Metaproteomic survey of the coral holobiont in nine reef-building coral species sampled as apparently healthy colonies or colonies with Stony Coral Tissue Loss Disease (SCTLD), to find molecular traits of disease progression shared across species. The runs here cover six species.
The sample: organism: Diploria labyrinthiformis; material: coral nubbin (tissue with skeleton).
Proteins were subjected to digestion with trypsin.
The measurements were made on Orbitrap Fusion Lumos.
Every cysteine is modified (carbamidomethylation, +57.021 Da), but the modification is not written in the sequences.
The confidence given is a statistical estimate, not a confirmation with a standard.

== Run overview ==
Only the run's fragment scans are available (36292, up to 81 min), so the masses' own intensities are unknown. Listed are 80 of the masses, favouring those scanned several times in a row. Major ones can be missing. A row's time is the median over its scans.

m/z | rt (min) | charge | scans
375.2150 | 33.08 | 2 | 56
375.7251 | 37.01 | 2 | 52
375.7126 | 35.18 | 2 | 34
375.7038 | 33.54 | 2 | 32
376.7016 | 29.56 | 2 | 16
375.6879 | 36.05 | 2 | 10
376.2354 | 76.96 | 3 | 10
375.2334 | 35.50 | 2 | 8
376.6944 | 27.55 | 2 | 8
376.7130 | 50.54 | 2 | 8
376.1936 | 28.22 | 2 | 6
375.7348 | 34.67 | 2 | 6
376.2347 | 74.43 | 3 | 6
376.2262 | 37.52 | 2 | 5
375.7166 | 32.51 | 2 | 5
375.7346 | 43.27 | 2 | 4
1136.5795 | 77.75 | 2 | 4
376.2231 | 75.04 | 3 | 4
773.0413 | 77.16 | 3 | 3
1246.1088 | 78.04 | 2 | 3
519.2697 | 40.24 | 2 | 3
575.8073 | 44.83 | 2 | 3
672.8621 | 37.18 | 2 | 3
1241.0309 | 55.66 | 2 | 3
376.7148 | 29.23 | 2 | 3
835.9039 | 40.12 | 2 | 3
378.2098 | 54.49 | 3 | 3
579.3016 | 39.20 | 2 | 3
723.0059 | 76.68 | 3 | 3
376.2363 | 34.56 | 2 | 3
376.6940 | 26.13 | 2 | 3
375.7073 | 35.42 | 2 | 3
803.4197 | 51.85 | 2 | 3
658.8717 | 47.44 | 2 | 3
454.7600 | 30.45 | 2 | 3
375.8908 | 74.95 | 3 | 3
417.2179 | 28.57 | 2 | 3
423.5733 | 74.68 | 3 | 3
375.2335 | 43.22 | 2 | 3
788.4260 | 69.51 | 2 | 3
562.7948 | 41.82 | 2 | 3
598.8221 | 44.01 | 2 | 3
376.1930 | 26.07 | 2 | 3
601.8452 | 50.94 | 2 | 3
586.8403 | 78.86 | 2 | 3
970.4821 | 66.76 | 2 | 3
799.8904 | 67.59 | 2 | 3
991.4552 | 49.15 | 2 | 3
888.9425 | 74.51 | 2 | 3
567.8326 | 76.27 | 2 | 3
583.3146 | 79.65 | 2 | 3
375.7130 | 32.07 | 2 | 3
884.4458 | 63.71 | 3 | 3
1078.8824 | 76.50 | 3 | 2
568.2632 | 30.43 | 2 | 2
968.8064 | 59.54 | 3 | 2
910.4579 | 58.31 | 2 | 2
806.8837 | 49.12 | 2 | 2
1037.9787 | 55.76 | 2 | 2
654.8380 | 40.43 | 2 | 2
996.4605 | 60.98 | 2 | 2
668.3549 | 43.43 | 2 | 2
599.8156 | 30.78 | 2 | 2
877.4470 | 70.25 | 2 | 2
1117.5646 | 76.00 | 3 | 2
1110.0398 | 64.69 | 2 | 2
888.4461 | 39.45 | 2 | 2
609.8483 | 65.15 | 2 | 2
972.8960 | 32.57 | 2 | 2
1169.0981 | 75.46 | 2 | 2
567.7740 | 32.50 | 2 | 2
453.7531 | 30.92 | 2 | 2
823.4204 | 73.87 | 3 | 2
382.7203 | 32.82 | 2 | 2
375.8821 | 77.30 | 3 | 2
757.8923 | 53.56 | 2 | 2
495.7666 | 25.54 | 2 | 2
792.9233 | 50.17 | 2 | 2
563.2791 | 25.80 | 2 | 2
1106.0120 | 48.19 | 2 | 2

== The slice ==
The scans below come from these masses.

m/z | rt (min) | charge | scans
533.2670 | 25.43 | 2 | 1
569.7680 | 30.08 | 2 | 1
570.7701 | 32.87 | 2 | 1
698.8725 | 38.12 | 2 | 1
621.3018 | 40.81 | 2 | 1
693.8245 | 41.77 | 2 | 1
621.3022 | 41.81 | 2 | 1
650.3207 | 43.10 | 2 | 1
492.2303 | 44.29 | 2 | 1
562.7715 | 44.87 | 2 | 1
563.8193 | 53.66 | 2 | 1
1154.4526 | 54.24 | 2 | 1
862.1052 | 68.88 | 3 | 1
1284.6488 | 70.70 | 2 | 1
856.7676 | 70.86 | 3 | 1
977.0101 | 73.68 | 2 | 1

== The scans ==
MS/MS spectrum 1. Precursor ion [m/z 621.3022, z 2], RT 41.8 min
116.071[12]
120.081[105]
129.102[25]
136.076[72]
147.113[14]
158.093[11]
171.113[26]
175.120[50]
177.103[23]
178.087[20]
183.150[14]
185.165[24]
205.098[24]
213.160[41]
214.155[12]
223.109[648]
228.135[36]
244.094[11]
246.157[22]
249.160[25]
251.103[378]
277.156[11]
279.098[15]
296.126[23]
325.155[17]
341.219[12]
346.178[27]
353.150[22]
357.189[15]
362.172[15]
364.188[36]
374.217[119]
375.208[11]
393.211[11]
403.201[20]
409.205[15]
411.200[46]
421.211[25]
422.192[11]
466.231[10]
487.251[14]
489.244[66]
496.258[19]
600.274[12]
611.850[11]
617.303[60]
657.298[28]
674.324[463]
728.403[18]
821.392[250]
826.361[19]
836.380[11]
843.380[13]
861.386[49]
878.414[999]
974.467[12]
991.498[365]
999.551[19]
Candidate: SYLGFGQDQAR (very strong, 99%)
Fragment assignments: [(120.081, "immonium F"), (136.076, "immonium Y"), (158.093, "y1-NH3"), (171.113, "internal LG"), (175.120, "y1"), (177.103, "internal GF-CO"), (205.098, "internal GF"), (223.109, "a2"), (244.094, "internal QD"), (246.157, "y2"), (249.160, "internal YL-CO"), (251.103, "b2"), (277.156, "internal YL"), (346.178, "b3-H2O"), (357.189, "y3-NH3"), (364.188, "b3"), (374.217, "y3"), (403.201, "b4-H2O"), (411.200, "y7^2"), (421.211, "b4"), (487.251, "y9-H2O^2"), (489.244, "y4"), (496.258, "y9^2"), (600.274, "y5-NH3"), (617.303, "y5"), (657.298, "y6-NH3"), (674.324, "y6"), (821.392, "y7"), (861.386, "y8-NH3"), (878.414, "y8"), (974.467, "y9-NH3"), (991.498, "y9")]

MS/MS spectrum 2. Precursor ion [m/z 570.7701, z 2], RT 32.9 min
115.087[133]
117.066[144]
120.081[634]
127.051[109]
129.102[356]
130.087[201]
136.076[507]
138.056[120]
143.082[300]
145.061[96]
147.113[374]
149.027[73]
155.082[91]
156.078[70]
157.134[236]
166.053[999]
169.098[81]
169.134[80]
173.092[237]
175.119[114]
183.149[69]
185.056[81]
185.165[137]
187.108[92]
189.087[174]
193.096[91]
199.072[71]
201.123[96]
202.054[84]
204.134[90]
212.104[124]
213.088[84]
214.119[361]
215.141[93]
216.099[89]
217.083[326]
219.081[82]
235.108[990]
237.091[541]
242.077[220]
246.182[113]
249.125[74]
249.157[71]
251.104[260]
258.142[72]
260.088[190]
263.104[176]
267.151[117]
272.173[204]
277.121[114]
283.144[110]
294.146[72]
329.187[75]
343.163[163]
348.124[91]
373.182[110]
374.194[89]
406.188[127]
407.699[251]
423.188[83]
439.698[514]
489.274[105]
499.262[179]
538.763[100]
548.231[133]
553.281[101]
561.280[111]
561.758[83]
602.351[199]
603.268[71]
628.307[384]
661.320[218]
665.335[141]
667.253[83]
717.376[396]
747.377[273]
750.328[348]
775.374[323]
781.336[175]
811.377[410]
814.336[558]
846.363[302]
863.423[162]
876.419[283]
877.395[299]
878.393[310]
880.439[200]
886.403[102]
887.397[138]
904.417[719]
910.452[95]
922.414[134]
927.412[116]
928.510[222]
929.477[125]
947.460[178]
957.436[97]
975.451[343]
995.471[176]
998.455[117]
Candidate: AAAIFDEM(+15.99)EK (very strong, 98%)
Fragment assignments: [(115.087, "a2"), (120.081, "immonium F"), (129.102, "y1-H2O"), (130.087, "y1-NH3"), (143.082, "b2"), (147.113, "y1"), (214.119, "b3"), (258.142, "y2-H2O"), (423.188, "y3"), (561.758, "precursor-H2O^2"), (667.253, "y5"), (750.328, "y6-CH4SO"), (814.336, "y6"), (927.412, "y7"), (998.455, "y8")]

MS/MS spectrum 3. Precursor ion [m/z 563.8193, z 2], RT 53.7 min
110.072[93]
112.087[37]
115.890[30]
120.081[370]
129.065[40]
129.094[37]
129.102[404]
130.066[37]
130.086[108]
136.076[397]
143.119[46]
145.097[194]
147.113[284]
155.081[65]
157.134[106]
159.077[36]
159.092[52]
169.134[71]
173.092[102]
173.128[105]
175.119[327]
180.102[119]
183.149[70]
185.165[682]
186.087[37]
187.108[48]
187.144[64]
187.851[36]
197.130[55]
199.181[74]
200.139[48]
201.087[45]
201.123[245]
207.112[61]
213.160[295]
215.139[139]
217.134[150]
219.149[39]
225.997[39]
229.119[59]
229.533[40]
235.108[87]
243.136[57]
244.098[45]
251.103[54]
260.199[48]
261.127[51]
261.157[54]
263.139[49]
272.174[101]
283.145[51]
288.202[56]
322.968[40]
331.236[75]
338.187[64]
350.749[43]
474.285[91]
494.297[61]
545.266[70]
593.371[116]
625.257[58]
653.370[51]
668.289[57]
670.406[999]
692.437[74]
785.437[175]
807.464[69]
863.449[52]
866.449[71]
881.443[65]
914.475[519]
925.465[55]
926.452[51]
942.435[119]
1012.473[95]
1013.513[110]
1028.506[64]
Candidate: LVEDPVWIR (very strong, 99%)
Fragment assignments: [(112.087, "immonium R-NH3"), (159.092, "immonium W"), (175.119, "y1"), (185.165, "a2"), (213.160, "b2"), (288.202, "y2"), (474.285, "y3"), (670.406, "y5"), (785.437, "y6"), (914.475, "y7")]

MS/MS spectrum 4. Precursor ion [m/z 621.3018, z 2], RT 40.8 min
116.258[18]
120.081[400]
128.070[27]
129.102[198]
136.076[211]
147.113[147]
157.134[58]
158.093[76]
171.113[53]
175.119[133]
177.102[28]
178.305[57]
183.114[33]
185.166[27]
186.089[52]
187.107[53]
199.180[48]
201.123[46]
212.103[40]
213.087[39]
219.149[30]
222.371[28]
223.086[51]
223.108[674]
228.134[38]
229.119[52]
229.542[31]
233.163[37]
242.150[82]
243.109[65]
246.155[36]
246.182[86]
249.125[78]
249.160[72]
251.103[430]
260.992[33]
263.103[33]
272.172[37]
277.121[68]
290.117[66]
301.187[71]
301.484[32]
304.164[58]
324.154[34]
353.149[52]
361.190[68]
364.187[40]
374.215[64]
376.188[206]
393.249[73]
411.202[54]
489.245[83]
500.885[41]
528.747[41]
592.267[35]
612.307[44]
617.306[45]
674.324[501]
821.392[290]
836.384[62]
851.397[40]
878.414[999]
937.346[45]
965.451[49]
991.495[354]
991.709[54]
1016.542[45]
The same precursor as scan 1. The peaks in common include scan 1's y3, y4, y5, y6, y7, y7^2, y8 and y9.
Candidate: SYLGFGQDQAR (very strong, 99%)
Fragment assignments: [(120.081, "immonium F"), (136.076, "immonium Y"), (158.093, "y1-NH3"), (171.113, "internal LG"), (175.119, "y1"), (186.089, "internal GQ"), (223.108, "a2"), (246.155, "y2"), (251.103, "b2"), (364.187, "b3"), (374.215, "y3"), (411.202, "y7^2"), (489.245, "y4"), (617.306, "y5"), (674.324, "y6"), (821.392, "y7"), (878.414, "y8"), (991.495, "y9")]

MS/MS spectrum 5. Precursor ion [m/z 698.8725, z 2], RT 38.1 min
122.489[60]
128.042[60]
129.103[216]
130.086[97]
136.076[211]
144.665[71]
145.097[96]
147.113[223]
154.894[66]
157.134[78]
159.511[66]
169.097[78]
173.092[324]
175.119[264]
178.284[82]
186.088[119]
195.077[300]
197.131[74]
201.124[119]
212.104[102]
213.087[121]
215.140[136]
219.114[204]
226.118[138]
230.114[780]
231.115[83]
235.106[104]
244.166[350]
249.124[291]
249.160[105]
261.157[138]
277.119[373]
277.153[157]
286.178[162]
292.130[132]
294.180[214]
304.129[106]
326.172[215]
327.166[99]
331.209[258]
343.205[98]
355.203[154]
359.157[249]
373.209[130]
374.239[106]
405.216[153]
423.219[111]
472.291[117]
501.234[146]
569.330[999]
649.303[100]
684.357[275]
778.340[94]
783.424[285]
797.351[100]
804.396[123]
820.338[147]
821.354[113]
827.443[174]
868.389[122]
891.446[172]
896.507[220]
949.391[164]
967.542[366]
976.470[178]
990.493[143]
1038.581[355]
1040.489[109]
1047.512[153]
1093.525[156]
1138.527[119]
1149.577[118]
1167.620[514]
Candidate: TQEAAIVDPVEPK (very strong, 99%)
Fragment assignments: [(129.103, "y1-H2O"), (130.086, "y1-NH3"), (147.113, "y1"), (212.104, "b2-H2O"), (213.087, "b2-NH3"), (230.114, "b2"), (244.166, "y2"), (326.172, "internal PVE"), (355.203, "y3-H2O"), (359.157, "b3"), (373.209, "y3"), (501.234, "b5"), (569.330, "y5"), (684.357, "y6"), (783.424, "y7"), (896.507, "y8"), (967.542, "y9"), (1038.581, "y10"), (1167.620, "y11")]

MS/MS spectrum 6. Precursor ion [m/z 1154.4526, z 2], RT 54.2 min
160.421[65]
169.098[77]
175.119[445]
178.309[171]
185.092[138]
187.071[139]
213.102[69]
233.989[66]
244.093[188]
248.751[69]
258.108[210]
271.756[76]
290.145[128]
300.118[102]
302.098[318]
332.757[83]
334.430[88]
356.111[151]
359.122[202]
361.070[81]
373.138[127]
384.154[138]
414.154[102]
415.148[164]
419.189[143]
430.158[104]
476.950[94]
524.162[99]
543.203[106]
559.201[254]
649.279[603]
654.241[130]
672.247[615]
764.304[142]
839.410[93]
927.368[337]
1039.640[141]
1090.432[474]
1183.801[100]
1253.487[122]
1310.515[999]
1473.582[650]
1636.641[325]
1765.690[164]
Candidate: (+42.01)-AADDQEYYGYYYDTEEDR (very strong, 99%)
Fragment assignments: [(175.119, "y1"), (185.092, "b2"), (187.071, "internal AD"), (244.093, "internal DQ"), (258.108, "internal QE"), (290.145, "y2"), (300.118, "b3"), (302.098, "internal ADD"), (359.122, "internal DDQ"), (373.138, "internal DQE"), (384.154, "internal YYG"), (415.148, "b4"), (419.189, "y3"), (430.158, "internal ADDQ"), (543.203, "b5"), (649.279, "y5"), (654.241, "b6-H2O"), (672.247, "b6"), (764.304, "y6"), (927.368, "y7"), (1090.432, "y8"), (1253.487, "y9"), (1310.515, "y10"), (1473.582, "y11"), (1636.641, "y12"), (1765.690, "y13")]

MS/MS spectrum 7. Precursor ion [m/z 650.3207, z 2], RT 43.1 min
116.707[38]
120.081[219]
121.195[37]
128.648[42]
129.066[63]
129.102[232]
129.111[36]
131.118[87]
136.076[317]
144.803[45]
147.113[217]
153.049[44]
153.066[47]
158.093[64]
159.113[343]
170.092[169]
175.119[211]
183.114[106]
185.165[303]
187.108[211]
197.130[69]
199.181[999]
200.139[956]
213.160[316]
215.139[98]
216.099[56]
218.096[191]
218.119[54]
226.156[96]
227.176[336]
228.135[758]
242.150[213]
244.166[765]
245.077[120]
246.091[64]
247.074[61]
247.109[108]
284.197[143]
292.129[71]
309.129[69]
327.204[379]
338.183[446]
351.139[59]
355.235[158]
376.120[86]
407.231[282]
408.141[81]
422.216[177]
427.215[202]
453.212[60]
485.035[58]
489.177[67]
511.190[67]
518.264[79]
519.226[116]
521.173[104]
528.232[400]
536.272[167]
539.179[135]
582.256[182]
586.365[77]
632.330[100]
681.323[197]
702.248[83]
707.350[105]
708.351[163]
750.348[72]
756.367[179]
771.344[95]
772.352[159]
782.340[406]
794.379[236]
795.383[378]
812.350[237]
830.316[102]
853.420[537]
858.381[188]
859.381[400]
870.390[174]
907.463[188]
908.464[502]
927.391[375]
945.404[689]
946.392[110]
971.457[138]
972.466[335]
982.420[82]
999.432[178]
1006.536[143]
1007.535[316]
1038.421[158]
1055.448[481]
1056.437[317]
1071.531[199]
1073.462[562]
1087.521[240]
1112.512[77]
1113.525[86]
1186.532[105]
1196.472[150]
Candidate: IIQYM(+15.99)DEFPK (strong, 85%) / IIQYMDEFP(+15.99)K (very weak, 10%)
The site of the modification is ambiguous.
Fragment assignments for the leading candidate: [(120.081, "immonium F"), (129.102, "y1-H2O"), (136.076, "immonium Y"), (147.113, "y1"), (199.181, "a2"), (226.156, "y2-H2O"), (227.176, "b2"), (244.166, "y2"), (355.235, "b3"), (528.232, "y8-H2O^2"), (539.179, "internal M(+15.99)DEF"), (782.340, "y6"), (927.391, "y7-H2O"), (945.404, "y7"), (1055.448, "y8-H2O"), (1056.437, "y8-NH3"), (1073.462, "y8")]
Probable second peptide in the scan: NMQDMVEDYR (2+), giving y1 175.119, b2 246.091, y2 338.183, y3 453.212, b4 489.177, y4 582.256, y5 681.323

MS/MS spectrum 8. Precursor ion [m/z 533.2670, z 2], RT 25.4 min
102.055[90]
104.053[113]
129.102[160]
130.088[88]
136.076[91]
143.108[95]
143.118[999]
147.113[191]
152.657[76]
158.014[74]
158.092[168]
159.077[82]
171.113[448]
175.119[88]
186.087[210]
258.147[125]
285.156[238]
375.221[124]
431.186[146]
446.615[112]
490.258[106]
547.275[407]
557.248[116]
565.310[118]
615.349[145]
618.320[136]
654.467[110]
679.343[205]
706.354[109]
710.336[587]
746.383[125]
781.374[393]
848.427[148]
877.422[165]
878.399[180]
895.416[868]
Candidate: AVNAYGDVEK (very strong, 99%)
Fragment assignments: [(102.055, "immonium E"), (129.102, "y1-H2O"), (130.088, "y1-NH3"), (136.076, "immonium Y"), (143.118, "a2"), (147.113, "y1"), (158.092, "internal NA-CO"), (171.113, "b2"), (186.087, "internal NA"), (258.147, "y2-H2O"), (285.156, "b3"), (375.221, "y3"), (547.275, "y5"), (710.336, "y6"), (781.374, "y7"), (895.416, "y8")]

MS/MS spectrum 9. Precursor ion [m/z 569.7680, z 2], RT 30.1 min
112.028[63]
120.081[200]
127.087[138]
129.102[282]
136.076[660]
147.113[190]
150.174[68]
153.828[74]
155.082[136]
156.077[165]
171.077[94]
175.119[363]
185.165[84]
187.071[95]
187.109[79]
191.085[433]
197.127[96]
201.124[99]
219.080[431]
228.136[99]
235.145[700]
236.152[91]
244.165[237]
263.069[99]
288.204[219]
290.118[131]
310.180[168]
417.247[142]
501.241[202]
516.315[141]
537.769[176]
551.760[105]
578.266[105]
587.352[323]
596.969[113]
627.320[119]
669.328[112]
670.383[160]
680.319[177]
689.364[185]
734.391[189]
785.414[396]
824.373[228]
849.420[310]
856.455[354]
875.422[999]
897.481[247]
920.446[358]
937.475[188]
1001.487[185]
Candidate: M(+15.99)AADM(+15.99)AVELR (very strong, 99%)
Fragment assignments: [(155.082, "b2-CH4SO"), (175.119, "y1"), (191.085, "a2"), (219.080, "b2"), (288.204, "y2"), (290.118, "b3"), (417.247, "y3"), (516.315, "y4"), (537.769, "precursor-CH4SO^2"), (587.352, "y5"), (734.391, "y6"), (785.414, "y7-CH4SO"), (849.420, "y7"), (856.455, "y8-CH4SO"), (920.446, "y8")]

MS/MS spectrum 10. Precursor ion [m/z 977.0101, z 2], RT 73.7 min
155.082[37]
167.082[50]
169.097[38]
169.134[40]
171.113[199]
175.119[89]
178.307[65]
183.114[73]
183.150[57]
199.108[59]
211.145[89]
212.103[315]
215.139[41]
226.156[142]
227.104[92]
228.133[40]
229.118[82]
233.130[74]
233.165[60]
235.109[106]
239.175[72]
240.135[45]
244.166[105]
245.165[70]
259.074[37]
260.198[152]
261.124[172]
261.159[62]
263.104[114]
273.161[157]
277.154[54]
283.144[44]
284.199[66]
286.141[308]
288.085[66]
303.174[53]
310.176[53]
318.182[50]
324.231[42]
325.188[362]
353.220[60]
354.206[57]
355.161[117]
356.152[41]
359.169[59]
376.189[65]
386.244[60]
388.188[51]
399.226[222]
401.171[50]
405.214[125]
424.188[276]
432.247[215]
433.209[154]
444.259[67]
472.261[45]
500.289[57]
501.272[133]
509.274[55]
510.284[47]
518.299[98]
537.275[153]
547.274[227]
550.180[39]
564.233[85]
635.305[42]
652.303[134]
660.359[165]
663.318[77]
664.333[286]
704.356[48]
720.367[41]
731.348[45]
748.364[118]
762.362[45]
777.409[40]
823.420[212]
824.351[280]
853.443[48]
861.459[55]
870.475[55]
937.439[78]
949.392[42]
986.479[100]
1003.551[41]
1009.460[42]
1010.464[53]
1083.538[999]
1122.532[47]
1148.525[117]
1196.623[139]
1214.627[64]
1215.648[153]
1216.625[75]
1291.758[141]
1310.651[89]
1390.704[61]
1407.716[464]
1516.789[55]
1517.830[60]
Candidate: LGLDFPNLPYYIDGDIK (very strong, 99%)
Fragment assignments: [(171.113, "b2"), (260.198, "y2"), (284.199, "b3"), (286.141, "internal GLD"), (288.085, "internal DGD"), (325.188, "internal PNL"), (376.189, "internal LDF"), (399.226, "b4"), (401.171, "internal IDGD"), (424.188, "internal PYY"), (432.247, "y4"), (433.209, "internal GLDF"), (472.261, "internal FPNL"), (537.275, "internal LPYY"), (547.274, "y5"), (652.303, "internal PYYID"), (660.359, "y6"), (704.356, "y12^2"), (748.364, "internal PNLPYY"), (823.420, "y7"), (853.443, "b8-NH3"), (870.475, "b8"), (986.479, "y8"), (1083.538, "y9"), (1196.623, "y10"), (1310.651, "y11"), (1390.704, "y12-NH3"), (1407.716, "y12")]

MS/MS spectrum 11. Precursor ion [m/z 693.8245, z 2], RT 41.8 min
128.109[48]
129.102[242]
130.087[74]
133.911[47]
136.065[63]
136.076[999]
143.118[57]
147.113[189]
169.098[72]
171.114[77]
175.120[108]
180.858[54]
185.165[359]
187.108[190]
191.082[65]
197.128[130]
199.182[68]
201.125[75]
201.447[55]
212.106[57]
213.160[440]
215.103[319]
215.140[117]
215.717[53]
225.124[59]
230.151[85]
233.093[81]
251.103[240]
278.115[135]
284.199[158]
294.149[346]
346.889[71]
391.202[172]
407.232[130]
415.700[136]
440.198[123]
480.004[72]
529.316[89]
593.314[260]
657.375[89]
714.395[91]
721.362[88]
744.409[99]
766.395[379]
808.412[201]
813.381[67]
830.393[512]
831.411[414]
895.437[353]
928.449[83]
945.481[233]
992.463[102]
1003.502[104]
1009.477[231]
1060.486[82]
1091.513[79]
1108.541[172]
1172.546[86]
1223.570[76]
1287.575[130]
Candidate: VDYNSSQWLM(+15.99)K (very strong, 99%)
Fragment assignments: [(129.102, "y1-H2O"), (130.087, "y1-NH3"), (136.076, "immonium Y"), (147.113, "y1"), (187.108, "a2"), (215.103, "b2"), (230.151, "y2-CH4SO"), (294.149, "y2"), (407.232, "y3"), (529.316, "y4-CH4SO"), (593.314, "y4"), (657.375, "y5-CH4SO"), (721.362, "y5"), (744.409, "y6-CH4SO"), (808.412, "y6"), (895.437, "y7"), (945.481, "y8-CH4SO"), (992.463, "y8-NH3"), (1009.477, "y8"), (1108.541, "y9-CH4SO"), (1172.546, "y9"), (1223.570, "y10-CH4SO"), (1287.575, "y10")]

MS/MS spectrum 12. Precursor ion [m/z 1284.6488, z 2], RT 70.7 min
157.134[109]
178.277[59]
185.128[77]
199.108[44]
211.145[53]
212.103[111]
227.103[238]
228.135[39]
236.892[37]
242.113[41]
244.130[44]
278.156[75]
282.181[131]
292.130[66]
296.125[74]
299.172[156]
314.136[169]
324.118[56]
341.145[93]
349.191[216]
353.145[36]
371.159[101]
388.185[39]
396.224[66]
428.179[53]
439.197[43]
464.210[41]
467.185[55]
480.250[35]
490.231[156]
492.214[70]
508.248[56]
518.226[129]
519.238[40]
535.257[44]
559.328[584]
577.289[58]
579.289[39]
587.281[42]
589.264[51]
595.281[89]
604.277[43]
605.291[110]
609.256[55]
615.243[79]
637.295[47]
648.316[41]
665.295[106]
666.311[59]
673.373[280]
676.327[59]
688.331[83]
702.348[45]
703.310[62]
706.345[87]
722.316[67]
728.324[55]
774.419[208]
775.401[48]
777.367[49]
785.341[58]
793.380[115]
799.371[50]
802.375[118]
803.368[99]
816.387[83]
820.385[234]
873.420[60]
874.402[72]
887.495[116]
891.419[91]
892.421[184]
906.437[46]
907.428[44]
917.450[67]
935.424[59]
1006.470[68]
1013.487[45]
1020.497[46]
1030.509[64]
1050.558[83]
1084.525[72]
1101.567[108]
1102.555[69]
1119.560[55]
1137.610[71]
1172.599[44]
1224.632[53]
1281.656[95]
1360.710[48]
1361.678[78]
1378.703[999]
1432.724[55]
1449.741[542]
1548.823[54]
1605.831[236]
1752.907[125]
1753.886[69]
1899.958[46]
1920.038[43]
Candidate: AINPESGFFGVAPGSSYLTNPIAMK (very strong, 99%)
Fragment assignments: [(157.134, "a2"), (185.128, "b2"), (199.108, "internal PE-CO"), (211.145, "internal PI"), (212.103, "internal NP"), (227.103, "internal PE"), (228.135, "internal IN"), (242.113, "internal PGS"), (278.156, "y2"), (282.181, "internal PIA"), (292.130, "internal SGF"), (296.125, "internal PES-H2O"), (299.172, "b3"), (314.136, "internal PES"), (341.145, "internal NPE"), (349.191, "y3"), (371.159, "internal PESG"), (396.224, "b4"), (428.179, "internal NPES"), (439.197, "internal SGFF"), (508.248, "b5-NH3"), (518.226, "internal PESGF"), (559.328, "y5"), (595.281, "b6-NH3"), (605.291, "internal PGSSYL"), (665.295, "internal PESGFF"), (673.373, "y6"), (774.419, "y7"), (799.371, "b8-NH3"), (816.387, "b8"), (887.495, "y8"), (1020.497, "b10"), (1050.558, "y9"), (1119.560, "b11"), (1137.610, "y10"), (1224.632, "y11"), (1281.656, "y12"), (1360.710, "y13-H2O"), (1361.678, "y13-NH3"), (1378.703, "y13"), (1432.724, "y14-NH3"), (1449.741, "y14"), (1548.823, "y15"), (1605.831, "y16"), (1752.907, "y17"), (1899.958, "y18")]

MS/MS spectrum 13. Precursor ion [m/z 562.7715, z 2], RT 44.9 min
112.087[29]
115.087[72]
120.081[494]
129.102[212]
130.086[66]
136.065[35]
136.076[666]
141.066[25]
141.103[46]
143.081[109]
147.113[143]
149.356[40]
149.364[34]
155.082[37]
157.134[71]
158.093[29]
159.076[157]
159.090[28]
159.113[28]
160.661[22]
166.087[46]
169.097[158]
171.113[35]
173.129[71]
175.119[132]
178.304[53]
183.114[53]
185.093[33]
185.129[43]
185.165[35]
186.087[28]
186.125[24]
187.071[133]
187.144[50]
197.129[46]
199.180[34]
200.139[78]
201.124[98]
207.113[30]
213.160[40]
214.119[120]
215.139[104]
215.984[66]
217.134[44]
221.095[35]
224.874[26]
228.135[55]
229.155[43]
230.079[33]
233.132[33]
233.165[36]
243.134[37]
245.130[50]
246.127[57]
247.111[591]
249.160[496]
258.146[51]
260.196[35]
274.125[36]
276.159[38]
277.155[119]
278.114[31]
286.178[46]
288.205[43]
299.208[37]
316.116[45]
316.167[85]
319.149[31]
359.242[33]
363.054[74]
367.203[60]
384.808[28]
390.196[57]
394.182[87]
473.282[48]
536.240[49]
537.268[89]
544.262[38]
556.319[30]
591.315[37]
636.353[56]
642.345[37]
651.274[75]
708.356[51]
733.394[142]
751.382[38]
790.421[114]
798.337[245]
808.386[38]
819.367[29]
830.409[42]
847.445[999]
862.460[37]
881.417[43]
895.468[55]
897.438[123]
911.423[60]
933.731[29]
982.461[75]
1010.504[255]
Compared with scan 2, this peptide measures about 16.00 Da lighter. Shared peaks include scan 2's b2, b3 and y1. Moved by the same mass: that scan's y6 to 798.337, y7 to 911.423, y8 to 982.461.
Candidate: AAAIFDEMEK (very strong, 99%)
Fragment assignments: [(115.087, "a2"), (120.081, "immonium F"), (129.102, "y1-H2O"), (130.086, "y1-NH3"), (143.081, "b2"), (147.113, "y1"), (186.125, "a3"), (214.119, "b3"), (258.146, "y2-H2O"), (276.159, "y2"), (536.240, "y4"), (651.274, "y5"), (798.337, "y6"), (911.423, "y7"), (982.461, "y8")]

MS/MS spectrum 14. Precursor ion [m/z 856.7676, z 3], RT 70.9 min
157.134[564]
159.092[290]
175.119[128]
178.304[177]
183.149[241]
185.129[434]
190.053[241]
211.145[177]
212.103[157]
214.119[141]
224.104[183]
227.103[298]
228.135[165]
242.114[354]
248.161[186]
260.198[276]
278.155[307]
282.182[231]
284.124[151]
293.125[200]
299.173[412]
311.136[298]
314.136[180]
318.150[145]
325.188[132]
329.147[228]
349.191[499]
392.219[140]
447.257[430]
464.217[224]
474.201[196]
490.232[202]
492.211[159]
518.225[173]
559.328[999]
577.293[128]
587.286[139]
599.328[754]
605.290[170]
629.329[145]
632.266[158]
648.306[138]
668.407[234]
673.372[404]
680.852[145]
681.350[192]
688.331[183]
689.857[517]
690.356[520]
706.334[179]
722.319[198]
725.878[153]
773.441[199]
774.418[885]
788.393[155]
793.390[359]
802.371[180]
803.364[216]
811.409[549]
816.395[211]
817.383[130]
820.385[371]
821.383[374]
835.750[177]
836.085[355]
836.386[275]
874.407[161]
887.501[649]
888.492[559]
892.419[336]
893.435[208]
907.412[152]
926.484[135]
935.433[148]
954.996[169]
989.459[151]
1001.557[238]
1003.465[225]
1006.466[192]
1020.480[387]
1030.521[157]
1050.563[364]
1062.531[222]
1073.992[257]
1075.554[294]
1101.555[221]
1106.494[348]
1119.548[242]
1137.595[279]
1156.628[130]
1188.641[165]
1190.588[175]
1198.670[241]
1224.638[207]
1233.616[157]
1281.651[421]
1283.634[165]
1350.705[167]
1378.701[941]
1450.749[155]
Same neutral mass as scan 12, at another charge and at about the same time. Recurring here: scan 12's y6, y7, y8, y9, y10, y11, y12 and y13.
Candidate: AINPESGFFGVAPGSSYLTNPIAMK (very strong, 99%)
Fragment assignments: [(157.134, "a2"), (185.129, "b2"), (224.104, "internal PGS-H2O"), (228.135, "internal GVA"), (242.114, "internal PGS"), (278.155, "y2"), (282.182, "internal PIA"), (299.173, "b3"), (314.136, "internal PES"), (325.188, "internal INP"), (329.147, "internal PGSS"), (349.191, "y3"), (492.211, "internal PGSSY"), (518.225, "internal PESGF"), (559.328, "y5"), (605.290, "internal PGSSYL"), (673.372, "y6"), (680.852, "y13-H2O^2"), (681.350, "y13-NH3^2"), (689.857, "y13^2"), (690.356, "y13^2+i"), (774.418, "y7"), (788.393, "a8"), (816.395, "b8"), (887.501, "y8"), (1020.480, "b10"), (1050.563, "y9"), (1119.548, "b11"), (1137.595, "y10"), (1190.588, "b12"), (1224.638, "y11"), (1281.651, "y12"), (1378.701, "y13")]

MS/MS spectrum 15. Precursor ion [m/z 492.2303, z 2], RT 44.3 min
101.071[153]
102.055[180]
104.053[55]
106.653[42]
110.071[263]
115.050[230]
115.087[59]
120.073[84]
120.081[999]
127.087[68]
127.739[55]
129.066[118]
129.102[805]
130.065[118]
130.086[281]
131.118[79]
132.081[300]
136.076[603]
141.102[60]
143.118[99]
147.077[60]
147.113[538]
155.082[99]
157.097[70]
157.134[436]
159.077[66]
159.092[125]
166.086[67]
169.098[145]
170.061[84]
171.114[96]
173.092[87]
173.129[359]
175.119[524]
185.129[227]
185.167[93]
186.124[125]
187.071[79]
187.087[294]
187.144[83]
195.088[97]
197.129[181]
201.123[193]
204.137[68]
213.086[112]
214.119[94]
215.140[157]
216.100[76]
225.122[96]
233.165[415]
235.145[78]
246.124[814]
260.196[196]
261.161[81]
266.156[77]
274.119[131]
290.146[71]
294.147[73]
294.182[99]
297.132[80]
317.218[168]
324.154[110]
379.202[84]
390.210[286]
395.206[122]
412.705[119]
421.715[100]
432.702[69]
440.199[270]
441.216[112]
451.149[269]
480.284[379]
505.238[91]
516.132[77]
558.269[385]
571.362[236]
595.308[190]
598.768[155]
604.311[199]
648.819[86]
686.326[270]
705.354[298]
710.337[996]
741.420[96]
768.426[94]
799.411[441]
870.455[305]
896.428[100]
Candidate: SWDDYGLK (very strong, 99%)
Fragment assignments: [(129.102, "y1-H2O"), (130.086, "y1-NH3"), (136.076, "immonium Y"), (147.113, "y1"), (159.092, "immonium W"), (246.124, "a2"), (260.196, "y2"), (274.119, "b2"), (317.218, "y3"), (440.199, "y7-NH3^2"), (451.149, "internal DDYG"), (480.284, "y4"), (595.308, "y5"), (710.337, "y6"), (896.428, "y7")]

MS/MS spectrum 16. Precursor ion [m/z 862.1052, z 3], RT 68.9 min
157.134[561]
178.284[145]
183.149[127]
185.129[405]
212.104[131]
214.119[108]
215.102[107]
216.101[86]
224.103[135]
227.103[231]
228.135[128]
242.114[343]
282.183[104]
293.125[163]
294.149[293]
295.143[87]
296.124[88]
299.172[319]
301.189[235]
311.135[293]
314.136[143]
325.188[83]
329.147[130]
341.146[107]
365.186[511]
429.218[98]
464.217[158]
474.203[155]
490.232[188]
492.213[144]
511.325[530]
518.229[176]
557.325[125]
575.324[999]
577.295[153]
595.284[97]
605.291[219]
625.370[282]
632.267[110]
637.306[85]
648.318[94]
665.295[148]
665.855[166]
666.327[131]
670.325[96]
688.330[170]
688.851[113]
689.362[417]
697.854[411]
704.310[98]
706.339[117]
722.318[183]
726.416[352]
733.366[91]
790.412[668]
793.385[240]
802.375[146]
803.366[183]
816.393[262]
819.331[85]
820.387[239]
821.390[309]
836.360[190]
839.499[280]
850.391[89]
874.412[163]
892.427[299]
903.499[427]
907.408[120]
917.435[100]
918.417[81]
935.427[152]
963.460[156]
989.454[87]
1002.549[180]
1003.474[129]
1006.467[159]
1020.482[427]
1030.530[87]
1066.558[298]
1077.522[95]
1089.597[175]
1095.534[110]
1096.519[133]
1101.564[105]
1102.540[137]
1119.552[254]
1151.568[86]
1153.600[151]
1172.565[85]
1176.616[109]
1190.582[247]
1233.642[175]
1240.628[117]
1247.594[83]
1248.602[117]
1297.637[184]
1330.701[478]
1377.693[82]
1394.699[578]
Relative to scan 12, this peptide measures about 16.01 Da heavier. Recurring here: that scan's b2, b3, b8, b10 and b11. Moved by the same mass: that scan's y7 to 790.412, y8 to 903.499, y9 to 1066.558, y10 to 1153.600, y11 to 1240.628.
Candidate: AINPESGFFGVAPGSSYLTNPIAM(+15.99)K (strong, 90%)
Fragment assignments: [(157.134, "a2"), (185.129, "b2"), (212.104, "internal NP"), (224.103, "internal PGS-H2O"), (227.103, "internal PE"), (228.135, "internal IN"), (242.114, "internal PGS"), (282.183, "internal PIA"), (294.149, "y2"), (295.143, "internal FF"), (296.124, "internal PES-H2O"), (299.172, "b3"), (301.189, "y3-CH4SO"), (314.136, "internal PES"), (325.188, "internal INP"), (329.147, "internal PGSS"), (341.146, "internal NPE"), (365.186, "y3"), (429.218, "internal PIAM(+15.99)"), (492.213, "internal PGSSY"), (511.325, "y5-CH4SO"), (518.229, "internal PESGF"), (575.324, "y5"), (577.295, "y10^2"), (605.291, "internal PGSSYL"), (625.370, "y6-CH4SO"), (665.295, "internal PESGFF"), (665.855, "y13-CH4SO^2"), (688.851, "y13-H2O^2"), (689.362, "y6"), (697.854, "y13^2"), (726.416, "y7-CH4SO"), (733.366, "y14^2"), (790.412, "y7"), (816.393, "b8"), (839.499, "y8-CH4SO"), (903.499, "y8"), (963.460, "b9"), (1020.482, "b10"), (1066.558, "y9"), (1089.597, "y10-CH4SO"), (1119.552, "b11"), (1153.600, "y10"), (1172.565, "b12-H2O"), (1190.582, "b12"), (1240.628, "y11"), (1248.602, "y24-NH3^2"), (1297.637, "y12"), (1330.701, "y13-CH4SO"), (1394.699, "y13")]

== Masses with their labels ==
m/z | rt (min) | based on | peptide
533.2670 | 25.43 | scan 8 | AVNAYGDVEK
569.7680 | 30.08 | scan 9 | M(+15.99)AADM(+15.99)AVELR
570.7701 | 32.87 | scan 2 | AAAIFDEM(+15.99)EK
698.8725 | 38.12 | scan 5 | TQEAAIVDPVEPK
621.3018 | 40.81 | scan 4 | SYLGFGQDQAR
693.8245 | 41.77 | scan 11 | VDYNSSQWLM(+15.99)K
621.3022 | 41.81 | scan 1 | SYLGFGQDQAR
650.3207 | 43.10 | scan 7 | IIQYM(+15.99)DEFPK (site uncertain)
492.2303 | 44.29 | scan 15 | SWDDYGLK
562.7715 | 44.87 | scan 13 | AAAIFDEMEK
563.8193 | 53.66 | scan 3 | LVEDPVWIR
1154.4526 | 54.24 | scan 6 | (+42.01)-AADDQEYYGYYYDTEEDR
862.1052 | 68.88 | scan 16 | AINPESGFFGVAPGSSYLTNPIAM(+15.99)K
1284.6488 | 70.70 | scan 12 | AINPESGFFGVAPGSSYLTNPIAMK
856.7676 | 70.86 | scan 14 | AINPESGFFGVAPGSSYLTNPIAMK
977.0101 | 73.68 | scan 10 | LGLDFPNLPYYIDGDIK